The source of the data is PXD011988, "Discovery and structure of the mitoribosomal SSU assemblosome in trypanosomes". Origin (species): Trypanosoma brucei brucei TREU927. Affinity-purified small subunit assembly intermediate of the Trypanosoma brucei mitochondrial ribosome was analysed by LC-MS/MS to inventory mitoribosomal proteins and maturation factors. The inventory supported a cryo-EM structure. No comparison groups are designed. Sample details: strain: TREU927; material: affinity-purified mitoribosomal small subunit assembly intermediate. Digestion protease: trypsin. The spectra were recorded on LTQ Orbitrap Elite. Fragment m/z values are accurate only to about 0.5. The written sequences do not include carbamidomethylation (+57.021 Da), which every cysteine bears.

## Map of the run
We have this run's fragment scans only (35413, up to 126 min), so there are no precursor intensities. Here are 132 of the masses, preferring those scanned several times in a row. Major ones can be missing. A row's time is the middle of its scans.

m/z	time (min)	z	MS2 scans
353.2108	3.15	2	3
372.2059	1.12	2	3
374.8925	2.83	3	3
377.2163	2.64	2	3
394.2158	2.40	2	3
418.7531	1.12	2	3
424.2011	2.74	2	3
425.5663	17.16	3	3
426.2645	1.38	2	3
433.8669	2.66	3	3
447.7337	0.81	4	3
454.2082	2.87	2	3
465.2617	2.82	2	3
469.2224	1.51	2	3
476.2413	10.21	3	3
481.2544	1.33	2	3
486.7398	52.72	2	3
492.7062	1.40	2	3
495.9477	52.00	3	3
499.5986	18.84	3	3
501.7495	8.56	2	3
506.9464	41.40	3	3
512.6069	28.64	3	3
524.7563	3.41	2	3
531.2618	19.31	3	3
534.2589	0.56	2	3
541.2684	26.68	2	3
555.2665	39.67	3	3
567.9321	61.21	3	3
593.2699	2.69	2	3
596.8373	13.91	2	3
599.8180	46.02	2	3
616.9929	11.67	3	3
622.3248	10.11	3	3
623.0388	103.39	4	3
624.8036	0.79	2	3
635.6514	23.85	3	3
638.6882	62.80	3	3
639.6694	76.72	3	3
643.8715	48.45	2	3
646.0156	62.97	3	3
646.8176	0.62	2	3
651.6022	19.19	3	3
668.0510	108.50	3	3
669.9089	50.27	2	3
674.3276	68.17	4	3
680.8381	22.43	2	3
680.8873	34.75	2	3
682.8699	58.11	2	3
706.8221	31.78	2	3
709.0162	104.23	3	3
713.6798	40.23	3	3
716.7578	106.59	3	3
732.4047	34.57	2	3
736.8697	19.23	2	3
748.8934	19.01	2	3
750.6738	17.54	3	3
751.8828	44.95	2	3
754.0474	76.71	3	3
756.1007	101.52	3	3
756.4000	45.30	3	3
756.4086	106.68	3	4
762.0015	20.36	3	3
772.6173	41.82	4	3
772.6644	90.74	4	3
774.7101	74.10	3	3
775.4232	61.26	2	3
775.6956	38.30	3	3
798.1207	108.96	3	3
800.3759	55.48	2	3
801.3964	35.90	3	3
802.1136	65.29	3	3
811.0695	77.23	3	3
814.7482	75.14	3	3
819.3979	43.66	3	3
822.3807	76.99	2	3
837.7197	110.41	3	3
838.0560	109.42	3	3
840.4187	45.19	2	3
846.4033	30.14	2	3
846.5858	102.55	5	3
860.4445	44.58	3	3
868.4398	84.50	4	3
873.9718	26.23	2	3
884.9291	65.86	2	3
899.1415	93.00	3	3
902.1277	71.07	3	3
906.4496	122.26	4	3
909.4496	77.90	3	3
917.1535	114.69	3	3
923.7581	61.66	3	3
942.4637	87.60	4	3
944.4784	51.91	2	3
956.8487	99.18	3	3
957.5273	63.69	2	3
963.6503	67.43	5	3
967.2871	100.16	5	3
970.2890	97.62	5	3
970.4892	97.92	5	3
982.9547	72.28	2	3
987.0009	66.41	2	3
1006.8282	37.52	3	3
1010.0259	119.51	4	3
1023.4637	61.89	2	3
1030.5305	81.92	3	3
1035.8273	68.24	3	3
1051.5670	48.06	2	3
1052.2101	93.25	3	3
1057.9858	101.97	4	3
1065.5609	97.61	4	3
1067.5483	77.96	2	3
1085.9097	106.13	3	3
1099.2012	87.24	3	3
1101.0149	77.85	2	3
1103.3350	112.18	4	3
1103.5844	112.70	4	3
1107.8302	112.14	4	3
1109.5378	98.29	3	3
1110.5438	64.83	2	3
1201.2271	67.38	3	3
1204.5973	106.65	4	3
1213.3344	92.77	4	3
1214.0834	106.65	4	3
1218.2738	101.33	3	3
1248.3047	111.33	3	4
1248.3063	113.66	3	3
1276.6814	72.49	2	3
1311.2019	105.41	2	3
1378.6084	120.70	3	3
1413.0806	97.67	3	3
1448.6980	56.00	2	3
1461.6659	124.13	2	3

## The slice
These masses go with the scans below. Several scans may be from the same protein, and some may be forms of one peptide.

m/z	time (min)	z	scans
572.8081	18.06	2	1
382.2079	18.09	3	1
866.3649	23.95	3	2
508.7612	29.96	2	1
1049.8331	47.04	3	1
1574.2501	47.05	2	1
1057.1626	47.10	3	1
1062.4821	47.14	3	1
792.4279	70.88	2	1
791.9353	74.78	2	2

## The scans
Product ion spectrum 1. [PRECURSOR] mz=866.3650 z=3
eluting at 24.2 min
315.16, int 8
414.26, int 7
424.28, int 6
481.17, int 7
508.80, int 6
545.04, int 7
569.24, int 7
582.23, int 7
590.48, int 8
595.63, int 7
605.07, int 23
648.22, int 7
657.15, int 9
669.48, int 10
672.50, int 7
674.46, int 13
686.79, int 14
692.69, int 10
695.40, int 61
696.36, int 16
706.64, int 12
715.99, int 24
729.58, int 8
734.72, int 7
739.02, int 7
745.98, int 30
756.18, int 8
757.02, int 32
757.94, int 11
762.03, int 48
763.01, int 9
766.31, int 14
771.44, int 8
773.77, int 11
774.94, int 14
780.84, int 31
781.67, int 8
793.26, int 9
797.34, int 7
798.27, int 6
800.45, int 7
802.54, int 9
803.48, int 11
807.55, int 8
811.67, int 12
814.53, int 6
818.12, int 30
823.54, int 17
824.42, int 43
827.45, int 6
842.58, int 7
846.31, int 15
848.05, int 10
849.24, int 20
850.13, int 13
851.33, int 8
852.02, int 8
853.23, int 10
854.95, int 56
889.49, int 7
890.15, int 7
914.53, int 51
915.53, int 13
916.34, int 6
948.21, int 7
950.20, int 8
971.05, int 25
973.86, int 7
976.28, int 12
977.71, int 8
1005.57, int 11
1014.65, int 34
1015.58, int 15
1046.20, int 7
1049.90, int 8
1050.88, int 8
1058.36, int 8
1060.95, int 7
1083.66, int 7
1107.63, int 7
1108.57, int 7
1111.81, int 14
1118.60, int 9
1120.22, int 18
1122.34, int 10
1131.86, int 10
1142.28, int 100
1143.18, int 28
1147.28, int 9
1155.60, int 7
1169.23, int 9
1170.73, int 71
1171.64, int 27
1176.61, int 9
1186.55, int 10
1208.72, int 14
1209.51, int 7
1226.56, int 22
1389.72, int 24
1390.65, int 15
Putative peptide: unassigned

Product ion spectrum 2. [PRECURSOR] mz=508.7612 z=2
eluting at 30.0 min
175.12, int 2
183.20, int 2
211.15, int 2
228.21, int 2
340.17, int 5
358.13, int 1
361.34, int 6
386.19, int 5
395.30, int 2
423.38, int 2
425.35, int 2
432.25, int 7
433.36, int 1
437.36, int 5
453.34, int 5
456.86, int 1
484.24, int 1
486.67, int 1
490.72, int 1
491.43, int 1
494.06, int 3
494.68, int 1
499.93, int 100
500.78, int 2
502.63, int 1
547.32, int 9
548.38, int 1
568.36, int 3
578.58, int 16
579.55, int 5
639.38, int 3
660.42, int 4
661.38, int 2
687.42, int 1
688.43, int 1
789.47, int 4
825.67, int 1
Putative peptide: QVELDAWR
Probability correct: 95%
Competing matches: -
Interpreted peaks:
y1 175.12
b2 228.21
b3-17 340.17
y2 361.34
y6^2 395.30
y3 432.25
y3 M+1 433.36
b4-17 453.34
prec-18^2 499.93
y4 547.32
y4 M+1 548.38
b5-17 568.36
b6-17 639.38
y5 660.42
y5 M+1 661.38
y6 789.47

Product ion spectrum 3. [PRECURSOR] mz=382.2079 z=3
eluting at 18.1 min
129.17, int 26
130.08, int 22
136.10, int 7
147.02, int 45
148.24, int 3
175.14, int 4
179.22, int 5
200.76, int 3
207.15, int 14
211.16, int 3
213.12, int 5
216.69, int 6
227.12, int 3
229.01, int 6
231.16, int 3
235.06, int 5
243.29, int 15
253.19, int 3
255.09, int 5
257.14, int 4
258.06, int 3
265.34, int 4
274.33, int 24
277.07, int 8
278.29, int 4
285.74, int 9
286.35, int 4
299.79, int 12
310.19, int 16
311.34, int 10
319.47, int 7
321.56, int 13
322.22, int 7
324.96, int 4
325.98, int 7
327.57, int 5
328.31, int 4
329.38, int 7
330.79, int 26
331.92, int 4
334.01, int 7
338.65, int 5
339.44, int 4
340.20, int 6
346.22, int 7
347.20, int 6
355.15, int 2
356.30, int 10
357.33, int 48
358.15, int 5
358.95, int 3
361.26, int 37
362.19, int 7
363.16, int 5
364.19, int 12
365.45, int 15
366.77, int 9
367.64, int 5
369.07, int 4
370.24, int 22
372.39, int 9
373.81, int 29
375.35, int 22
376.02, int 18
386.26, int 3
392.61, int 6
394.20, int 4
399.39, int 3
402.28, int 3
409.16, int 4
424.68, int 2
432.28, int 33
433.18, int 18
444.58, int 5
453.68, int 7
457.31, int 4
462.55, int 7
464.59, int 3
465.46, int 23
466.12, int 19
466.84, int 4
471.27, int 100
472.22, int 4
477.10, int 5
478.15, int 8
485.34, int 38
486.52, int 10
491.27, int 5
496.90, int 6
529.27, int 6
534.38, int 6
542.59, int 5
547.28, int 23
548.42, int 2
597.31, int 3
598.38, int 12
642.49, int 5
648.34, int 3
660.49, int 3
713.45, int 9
Relative to scan 2, the neutral mass is about 128.09 Da heavier. The peaks in common include scan 2's y1, y2, y3 and y4. Moved by the same mass: scan 2's b2 to 356.30 (b3 here).
Putative peptide: KQVELDAWR
Probability correct: 99%
Competing matches: -
Interpreted peaks:
b2^2 129.17
y1 175.14
b4^2 243.29
b2 257.14
y4^2 274.33
b5^2 299.79
a3 328.31
y5^2 330.79
b3 356.30
b6^2 357.33
y2 361.26
y2 M+1 362.19
y3 432.28
b4 485.34
b4 M+1 486.52
y4 547.28
y4 M+1 548.42
b5 598.38
b6 713.45

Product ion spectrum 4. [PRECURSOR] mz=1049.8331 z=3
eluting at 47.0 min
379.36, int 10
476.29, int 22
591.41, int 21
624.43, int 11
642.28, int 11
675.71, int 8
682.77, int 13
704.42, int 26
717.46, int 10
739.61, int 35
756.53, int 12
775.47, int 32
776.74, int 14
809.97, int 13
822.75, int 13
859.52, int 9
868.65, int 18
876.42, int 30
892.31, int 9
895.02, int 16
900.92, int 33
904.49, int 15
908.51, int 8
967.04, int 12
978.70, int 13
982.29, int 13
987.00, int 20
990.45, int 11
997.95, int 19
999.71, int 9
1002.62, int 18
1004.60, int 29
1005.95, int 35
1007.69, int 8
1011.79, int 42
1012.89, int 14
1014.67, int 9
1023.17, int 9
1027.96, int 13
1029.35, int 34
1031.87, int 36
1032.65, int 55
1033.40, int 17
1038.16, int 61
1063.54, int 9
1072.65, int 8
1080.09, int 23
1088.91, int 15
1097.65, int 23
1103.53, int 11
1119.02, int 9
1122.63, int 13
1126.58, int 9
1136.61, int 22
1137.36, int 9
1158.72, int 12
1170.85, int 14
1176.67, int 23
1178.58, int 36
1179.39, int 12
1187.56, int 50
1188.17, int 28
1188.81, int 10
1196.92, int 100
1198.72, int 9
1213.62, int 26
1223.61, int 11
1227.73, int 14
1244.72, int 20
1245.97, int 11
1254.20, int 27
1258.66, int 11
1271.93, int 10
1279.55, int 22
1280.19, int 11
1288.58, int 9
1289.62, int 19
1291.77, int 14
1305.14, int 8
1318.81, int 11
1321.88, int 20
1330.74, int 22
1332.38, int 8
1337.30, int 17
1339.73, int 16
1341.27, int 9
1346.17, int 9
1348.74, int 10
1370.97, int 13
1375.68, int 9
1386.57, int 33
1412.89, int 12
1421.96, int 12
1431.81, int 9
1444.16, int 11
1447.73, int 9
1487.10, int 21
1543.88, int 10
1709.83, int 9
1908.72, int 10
Putative peptide: LGVEATANPTTATNATGQTGDGDGATALDVAMR
Probability correct: 99%
Competing matches: -
Interpreted peaks:
y4 476.29
y5 591.41
b7-18 624.43
y6 704.42
b8 756.53
y7 775.47
y8-17 or y18-18^2 859.52
y18^2 868.65
y8 876.42
b19^2 900.92
y10 1004.60
b22-18^2 1005.95
y21^2 1011.79
y22-18^2 1038.16
b23-18^2 1063.54
b23^2 1072.65
y23^2 1097.65
b12 1126.58
b25^2 1136.61
y12 1176.67
y25^2 1196.92
b27-18^2 1213.62
b13 1227.73
y13 1291.77
y28-18^2 or y14-18 1330.74
y28^2 1339.73
y14 1348.74
b30^2 1386.57
b31-18^2 or b15 1412.89
b31^2 1421.96

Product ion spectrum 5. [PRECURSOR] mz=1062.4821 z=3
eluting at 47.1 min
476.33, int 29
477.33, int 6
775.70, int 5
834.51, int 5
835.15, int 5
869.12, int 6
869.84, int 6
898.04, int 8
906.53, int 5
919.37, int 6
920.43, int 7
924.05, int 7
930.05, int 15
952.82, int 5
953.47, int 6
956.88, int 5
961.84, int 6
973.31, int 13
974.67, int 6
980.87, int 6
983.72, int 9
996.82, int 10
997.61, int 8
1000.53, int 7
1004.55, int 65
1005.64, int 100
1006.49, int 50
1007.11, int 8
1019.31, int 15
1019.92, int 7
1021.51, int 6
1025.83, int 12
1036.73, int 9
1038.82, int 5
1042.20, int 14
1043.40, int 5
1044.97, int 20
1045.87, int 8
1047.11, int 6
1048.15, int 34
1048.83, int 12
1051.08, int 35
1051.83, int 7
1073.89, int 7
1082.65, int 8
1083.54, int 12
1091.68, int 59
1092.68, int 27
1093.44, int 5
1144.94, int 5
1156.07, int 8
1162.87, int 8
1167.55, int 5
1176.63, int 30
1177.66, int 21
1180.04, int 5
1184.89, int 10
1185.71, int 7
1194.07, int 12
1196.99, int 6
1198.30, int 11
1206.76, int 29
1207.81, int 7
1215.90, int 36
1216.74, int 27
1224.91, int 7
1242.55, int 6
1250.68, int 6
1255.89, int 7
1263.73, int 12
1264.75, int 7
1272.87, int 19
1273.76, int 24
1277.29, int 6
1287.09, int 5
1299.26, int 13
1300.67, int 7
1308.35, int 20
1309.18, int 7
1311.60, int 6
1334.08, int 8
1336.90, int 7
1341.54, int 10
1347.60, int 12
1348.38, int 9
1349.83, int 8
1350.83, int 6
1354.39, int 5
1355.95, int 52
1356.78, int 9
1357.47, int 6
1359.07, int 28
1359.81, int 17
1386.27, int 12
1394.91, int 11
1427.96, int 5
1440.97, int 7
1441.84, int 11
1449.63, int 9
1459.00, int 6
Putative peptide: LGVEATANPTTATNATGQTGDGDGATALDVAMR with a calcium ion in place of two protons (+37.947 Da); the site is not settled
Probability correct: 40%
Competing matches: something unlisted, 60%
Interpreted peaks:
y4 476.33
y4 M+1 477.33
y10 1004.55
b21^2 1005.64
b23-18^2 1082.65
b23^2 1091.68
y12 1176.63
y12 M+1 1177.66
y25^2 1215.90
y26-18^2 1263.73
y26^2 1272.87
y27-18^2 1299.26
y27^2 1308.35
y13-18 1311.60
b14 1341.54
y28-18^2 1349.83
b29^2 1355.95
y28^2 1359.07

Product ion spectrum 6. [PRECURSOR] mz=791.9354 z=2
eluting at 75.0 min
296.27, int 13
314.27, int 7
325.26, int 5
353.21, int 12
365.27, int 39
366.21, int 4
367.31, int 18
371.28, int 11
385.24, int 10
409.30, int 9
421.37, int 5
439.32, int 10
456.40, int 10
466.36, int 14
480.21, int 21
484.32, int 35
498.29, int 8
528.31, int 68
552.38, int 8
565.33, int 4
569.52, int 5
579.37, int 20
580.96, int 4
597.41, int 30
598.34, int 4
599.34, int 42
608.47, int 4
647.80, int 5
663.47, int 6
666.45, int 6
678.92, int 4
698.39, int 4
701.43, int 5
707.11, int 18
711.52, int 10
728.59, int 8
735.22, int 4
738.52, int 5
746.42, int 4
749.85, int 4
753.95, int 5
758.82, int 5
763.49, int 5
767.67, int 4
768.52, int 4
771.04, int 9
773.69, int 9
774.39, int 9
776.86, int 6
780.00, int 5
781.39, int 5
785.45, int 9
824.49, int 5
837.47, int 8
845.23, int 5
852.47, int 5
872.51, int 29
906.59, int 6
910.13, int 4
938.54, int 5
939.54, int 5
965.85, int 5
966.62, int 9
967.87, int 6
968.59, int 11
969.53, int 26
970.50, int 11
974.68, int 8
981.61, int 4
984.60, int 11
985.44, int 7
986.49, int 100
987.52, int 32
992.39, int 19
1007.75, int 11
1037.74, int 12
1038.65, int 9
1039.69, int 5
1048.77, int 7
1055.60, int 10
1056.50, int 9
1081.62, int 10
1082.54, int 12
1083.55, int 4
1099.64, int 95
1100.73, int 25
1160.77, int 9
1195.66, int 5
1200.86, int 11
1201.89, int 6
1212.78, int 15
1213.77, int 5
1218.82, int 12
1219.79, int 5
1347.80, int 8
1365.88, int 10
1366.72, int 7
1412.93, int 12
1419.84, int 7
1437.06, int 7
Putative peptide: AVSLLLNSWAYFAK
Probability correct: 99%
Competing matches: -
Interpreted peaks:
b4-18 353.21
y3 365.27
y3 M+1 366.21
b4 371.28
a5 456.40
b5-18 466.36
b5 484.32
y4 528.31
a6 569.52
b6-18 579.37
b6 597.41
b6 M+1 598.34
y5 599.34
y11^2 663.47
y12^2 707.11
b7 711.52
y6 785.45
y7 872.51
b9-18 966.62
y8-17 969.53
y8-17 M+1 970.50
b9 984.60
b9 M+1 985.44
y8 986.49
y8 M+1 987.52
b10 1055.60
y9-18 1081.62
y9-17 1082.54
y9-17 M+1 1083.55
y9 1099.64
y9 M+1 1100.73
y10-17 1195.66
y10 1212.78
y10 M+1 1213.77
b11 1218.82
b11 M+1 1219.79
b12-18 1347.80
b12 1365.88
b12 M+1 1366.72
y12 1412.93
b13-17 1419.84

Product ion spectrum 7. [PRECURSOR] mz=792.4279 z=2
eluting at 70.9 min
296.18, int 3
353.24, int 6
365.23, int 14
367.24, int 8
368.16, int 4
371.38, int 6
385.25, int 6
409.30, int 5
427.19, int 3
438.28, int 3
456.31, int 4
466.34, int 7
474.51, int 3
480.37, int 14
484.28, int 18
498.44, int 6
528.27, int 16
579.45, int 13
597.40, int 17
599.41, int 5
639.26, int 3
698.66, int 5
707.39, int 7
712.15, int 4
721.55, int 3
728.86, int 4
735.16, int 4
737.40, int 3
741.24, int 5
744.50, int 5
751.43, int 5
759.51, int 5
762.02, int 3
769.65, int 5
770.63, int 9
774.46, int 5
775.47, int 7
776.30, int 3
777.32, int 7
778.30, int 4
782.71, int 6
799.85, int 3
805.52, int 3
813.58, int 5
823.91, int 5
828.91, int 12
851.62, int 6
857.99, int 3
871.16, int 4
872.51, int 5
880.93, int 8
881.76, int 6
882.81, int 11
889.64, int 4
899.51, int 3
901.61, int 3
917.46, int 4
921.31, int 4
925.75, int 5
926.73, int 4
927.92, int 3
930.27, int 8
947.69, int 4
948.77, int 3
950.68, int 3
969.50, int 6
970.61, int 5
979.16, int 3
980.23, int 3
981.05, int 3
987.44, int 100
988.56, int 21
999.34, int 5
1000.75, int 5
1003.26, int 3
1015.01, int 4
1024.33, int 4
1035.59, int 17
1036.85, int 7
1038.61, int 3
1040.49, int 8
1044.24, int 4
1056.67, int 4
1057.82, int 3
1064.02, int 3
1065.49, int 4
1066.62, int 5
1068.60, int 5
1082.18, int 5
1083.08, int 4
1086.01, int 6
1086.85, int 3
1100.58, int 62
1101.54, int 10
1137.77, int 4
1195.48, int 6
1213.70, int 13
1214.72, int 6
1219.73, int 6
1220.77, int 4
Compared with scan 6, this peptide measures about 0.99 Da heavier. Shared peaks include scan 6's b5, b6, y3, y4, y5 and y7.
Putative peptide: AVSLLLN[Deamidated]SWAYFAK
Probability correct: 99%
Competing matches: -
Interpreted peaks:
b4-18 353.24
y3 365.23
a5 456.31
b5-18 466.34
b5 484.28
y4 528.27
b6-18 579.45
b6 597.40
y5 599.41
y7 872.51
y8-18 969.50
y8-18 M+1 970.61
y8 987.44
y8 M+1 988.56
b10-18 1038.61
b10 1056.67
b10 M+1 1057.82
y9 1100.58
y9 M+1 1101.54
y10 1213.70
y10 M+1 1214.72
b11 1219.73
b11 M+1 1220.77

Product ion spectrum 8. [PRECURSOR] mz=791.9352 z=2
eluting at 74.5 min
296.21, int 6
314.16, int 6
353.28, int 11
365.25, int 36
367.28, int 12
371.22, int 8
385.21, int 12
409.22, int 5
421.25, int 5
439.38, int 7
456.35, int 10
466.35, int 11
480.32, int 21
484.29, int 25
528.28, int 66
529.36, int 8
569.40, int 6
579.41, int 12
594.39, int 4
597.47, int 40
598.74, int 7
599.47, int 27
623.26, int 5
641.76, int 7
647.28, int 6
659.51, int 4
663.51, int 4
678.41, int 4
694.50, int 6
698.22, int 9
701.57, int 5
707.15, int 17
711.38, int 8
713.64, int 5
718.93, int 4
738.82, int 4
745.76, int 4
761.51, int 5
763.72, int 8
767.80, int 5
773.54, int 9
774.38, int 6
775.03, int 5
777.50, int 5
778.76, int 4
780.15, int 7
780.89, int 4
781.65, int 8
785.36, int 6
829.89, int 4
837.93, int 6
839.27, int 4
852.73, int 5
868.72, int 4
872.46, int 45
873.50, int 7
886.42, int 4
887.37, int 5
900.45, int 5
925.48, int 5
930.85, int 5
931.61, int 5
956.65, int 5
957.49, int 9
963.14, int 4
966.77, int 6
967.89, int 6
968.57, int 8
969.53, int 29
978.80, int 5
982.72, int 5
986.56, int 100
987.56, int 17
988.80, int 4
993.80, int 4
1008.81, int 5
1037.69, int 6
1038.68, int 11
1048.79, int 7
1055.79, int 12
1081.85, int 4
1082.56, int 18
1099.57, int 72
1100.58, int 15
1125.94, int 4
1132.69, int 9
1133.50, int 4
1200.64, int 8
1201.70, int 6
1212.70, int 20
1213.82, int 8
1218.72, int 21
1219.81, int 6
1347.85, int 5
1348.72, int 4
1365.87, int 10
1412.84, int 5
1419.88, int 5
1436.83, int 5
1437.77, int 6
The same precursor as scan 6 and at about the same time. Shared peaks include scan 6's y4, y5, y7, y8, y9, y10, y12 and y12^2.
Putative peptide: AVSLLLNSWAYFAK
Probability correct: 99%
Competing matches: -
Interpreted peaks:
b4-18 353.28
y3 365.25
b4 371.22
a5 456.35
b5-18 466.35
b5 484.29
y4 528.28
y4 M+1 529.36
a6 569.40
b6-18 579.41
b6 597.47
y5 599.47
b7-17 694.50
y12^2 707.15
b7 711.38
y7 872.46
y7 M+1 873.50
a9 956.65
y8-18 968.57
y8-17 969.53
y8 986.56
y8 M+1 987.56
b10-18 1037.69
b10-17 1038.68
b10 1055.79
y9-17 1082.56
y9 1099.57
y9 M+1 1100.58
b11-18 1200.64
y10 1212.70
y10 M+1 1213.82
b11 1218.72
b11 M+1 1219.81
b12-18 1347.85
b12 1365.87
y12 1412.84
b13-17 1419.88
b13 1436.83

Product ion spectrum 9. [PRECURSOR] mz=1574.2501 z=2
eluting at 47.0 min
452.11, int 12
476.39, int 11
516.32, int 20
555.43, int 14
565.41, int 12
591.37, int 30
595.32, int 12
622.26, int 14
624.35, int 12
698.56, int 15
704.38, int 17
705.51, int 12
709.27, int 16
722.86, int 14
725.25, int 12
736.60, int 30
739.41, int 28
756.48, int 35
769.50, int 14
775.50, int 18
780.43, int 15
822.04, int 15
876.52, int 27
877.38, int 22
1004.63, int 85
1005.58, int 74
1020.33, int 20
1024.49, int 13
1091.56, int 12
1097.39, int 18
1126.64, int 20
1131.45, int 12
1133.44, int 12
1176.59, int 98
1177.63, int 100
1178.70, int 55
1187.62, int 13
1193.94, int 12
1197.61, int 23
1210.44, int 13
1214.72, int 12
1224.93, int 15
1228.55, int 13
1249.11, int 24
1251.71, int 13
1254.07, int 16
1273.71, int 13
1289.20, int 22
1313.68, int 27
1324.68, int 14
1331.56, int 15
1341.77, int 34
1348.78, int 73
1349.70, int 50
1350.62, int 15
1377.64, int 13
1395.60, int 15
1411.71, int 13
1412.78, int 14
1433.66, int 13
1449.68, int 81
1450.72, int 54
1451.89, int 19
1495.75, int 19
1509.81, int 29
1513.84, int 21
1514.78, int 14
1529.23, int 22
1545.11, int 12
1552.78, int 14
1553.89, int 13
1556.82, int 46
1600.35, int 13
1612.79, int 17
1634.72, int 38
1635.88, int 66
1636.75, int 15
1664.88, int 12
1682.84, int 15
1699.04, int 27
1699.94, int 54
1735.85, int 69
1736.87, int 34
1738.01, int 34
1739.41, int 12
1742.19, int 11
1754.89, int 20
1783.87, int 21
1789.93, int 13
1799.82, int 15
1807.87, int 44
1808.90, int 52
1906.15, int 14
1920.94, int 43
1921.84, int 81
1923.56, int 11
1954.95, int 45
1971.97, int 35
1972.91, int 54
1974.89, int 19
The same neutral mass as scan 4, at another charge and at about the same time. Recurring here: scan 4's y4, y5, y6, y7, y8, y10, y12 and y14.
Putative peptide: LGVEATANPTTATNATGQTGDGDGATALDVAMR
Probability correct: 99%
Competing matches: -
Interpreted peaks:
y4 476.39
y5 591.37
b7-18 624.35
y6 704.38
b8-17 739.41
b8 756.48
y7 775.50
y8 876.52
y10 1004.63
b12 1126.64
y12 1176.59
y27^2 1289.20
a14 1313.68
b14-17 1324.68
b14 1341.77
y14 1348.78
y14 M+1 1349.70
b15 1412.78
y15 1449.68
y15 M+1 1450.72
b16-18 1495.75
b16 1513.84
b16 M+1 1514.78
b17-18 1552.78
b17-18 M+1 1553.89
y17 1634.72
y18 1735.85
y18 M+1 1736.87
b19 1799.82
y20 1920.94
b21-17 1954.95
b21 1971.97

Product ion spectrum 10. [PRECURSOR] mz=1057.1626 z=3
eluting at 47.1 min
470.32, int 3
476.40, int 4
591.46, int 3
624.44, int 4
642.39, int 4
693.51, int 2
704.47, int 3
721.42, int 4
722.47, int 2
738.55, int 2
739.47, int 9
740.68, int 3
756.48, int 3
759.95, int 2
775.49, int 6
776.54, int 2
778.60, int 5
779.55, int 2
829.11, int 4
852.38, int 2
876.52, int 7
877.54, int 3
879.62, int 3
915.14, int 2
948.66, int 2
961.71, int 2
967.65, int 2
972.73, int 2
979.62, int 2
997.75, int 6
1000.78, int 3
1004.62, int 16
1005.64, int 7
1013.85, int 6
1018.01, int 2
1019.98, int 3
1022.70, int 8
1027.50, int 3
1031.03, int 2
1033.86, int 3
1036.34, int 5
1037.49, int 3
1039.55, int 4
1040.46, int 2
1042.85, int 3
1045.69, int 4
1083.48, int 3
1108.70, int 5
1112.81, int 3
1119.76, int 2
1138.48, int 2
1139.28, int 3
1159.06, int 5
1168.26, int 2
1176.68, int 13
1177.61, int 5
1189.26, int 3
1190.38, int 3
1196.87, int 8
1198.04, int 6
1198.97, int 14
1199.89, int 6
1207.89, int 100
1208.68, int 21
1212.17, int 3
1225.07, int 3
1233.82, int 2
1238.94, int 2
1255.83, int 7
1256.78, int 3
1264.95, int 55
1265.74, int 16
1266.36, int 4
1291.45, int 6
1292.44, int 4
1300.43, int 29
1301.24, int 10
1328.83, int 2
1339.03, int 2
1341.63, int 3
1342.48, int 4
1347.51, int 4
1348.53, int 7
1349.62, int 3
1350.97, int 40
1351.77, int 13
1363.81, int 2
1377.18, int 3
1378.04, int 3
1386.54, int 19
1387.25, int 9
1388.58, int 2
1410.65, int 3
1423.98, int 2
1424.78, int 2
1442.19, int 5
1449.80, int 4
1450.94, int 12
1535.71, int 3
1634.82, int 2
Putative peptide: unidentified

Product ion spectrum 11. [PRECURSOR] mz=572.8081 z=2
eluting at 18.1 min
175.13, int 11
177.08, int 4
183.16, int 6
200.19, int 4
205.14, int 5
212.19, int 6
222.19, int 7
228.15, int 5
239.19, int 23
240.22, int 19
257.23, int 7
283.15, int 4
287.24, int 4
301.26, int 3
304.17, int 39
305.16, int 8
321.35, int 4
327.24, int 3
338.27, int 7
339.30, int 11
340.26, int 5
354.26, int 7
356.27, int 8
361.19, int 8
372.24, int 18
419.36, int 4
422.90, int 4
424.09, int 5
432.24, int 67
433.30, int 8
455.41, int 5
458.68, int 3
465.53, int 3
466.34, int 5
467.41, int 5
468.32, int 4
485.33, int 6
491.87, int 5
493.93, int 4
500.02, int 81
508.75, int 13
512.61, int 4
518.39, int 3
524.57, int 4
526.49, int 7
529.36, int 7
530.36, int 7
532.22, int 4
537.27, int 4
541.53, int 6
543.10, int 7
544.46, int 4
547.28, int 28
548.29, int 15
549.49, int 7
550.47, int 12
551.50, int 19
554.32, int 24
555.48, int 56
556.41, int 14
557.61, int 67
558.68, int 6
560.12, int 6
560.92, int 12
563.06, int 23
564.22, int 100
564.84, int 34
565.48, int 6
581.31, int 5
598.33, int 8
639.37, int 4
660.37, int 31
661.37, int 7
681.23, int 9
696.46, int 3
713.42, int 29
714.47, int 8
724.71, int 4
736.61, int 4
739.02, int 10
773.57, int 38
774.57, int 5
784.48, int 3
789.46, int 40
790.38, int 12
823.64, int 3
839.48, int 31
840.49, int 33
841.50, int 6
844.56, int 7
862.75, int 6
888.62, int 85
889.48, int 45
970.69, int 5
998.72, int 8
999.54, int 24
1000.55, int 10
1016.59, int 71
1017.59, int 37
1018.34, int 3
The same neutral mass as scan 3, in a different charge state and at about the same time. Recurring here: that scan's b3, b4, b5, b6, y1, y2, y3 and y4.
Putative peptide: KQVELDAWR
Probability correct: 99%
Competing matches: -
Interpreted peaks:
y1 175.13
b2-18 239.19
b2 257.23
b3-18 338.27
b3-17 339.30
b3 356.27
y2 361.19
y3 432.24
y3 M+1 433.30
b4 485.33
y8^2 508.75
y4-18 529.36
y4 547.28
prec-18^2 564.22
b5-17 581.31
b5 598.33
y5 660.37
y5 M+1 661.37
b6-17 696.46
b6 713.42
b6 M+1 714.47
b7 784.48
y6 789.46
y6 M+1 790.38
y7 888.62
y7 M+1 889.48
y8-17 999.54
y8-17 M+1 1000.55
y8 1016.59
y8 M+1 1017.59

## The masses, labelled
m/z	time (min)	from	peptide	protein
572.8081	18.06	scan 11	KQVELDAWR	RNA-editing substrate-binding complex 7 protein domain-containing protein (Q384B4)
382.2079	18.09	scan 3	KQVELDAWR	RNA-editing substrate-binding complex 7 protein domain-containing protein (Q384B4)
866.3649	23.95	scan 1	unknown	-
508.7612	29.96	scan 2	QVELDAWR	RNA-editing substrate-binding complex 7 protein domain-containing protein (Q384B4)
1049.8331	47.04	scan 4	LGVEATANPTTATNATGQTGDGDGATALDVAMR	RNA-editing substrate-binding complex 7 protein domain-containing protein (Q384B4)
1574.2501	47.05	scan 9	LGVEATANPTTATNATGQTGDGDGATALDVAMR	RNA-editing substrate-binding complex 7 protein domain-containing protein (Q384B4)
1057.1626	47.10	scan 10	unknown	-
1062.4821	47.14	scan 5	LGVEATANPTTATNATGQTGDGDGATALDVAMR with a calcium ion in place of two protons (+37.947 Da); the site is not settled (only a guess)	RNA-editing substrate-binding complex 7 protein domain-containing protein (Q384B4), if the peptide is right
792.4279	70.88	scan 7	AVSLLLN[Deamidated]SWAYFAK	RNA-editing substrate-binding complex 7 protein domain-containing protein (Q384B4)
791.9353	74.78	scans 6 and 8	AVSLLLNSWAYFAK	RNA-editing substrate-binding complex 7 protein domain-containing protein (Q384B4)

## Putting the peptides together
- Scans 2, 3, 4, 6, 7, 8, 9 and 11: 4 peptides of RNA-editing substrate-binding complex 7 protein domain-containing protein (Tb11.01.0880, Q384B4). These scans cover residues 55-87, 105-113 and 130-143 of its 174 residues. Scan 5 may belong here too.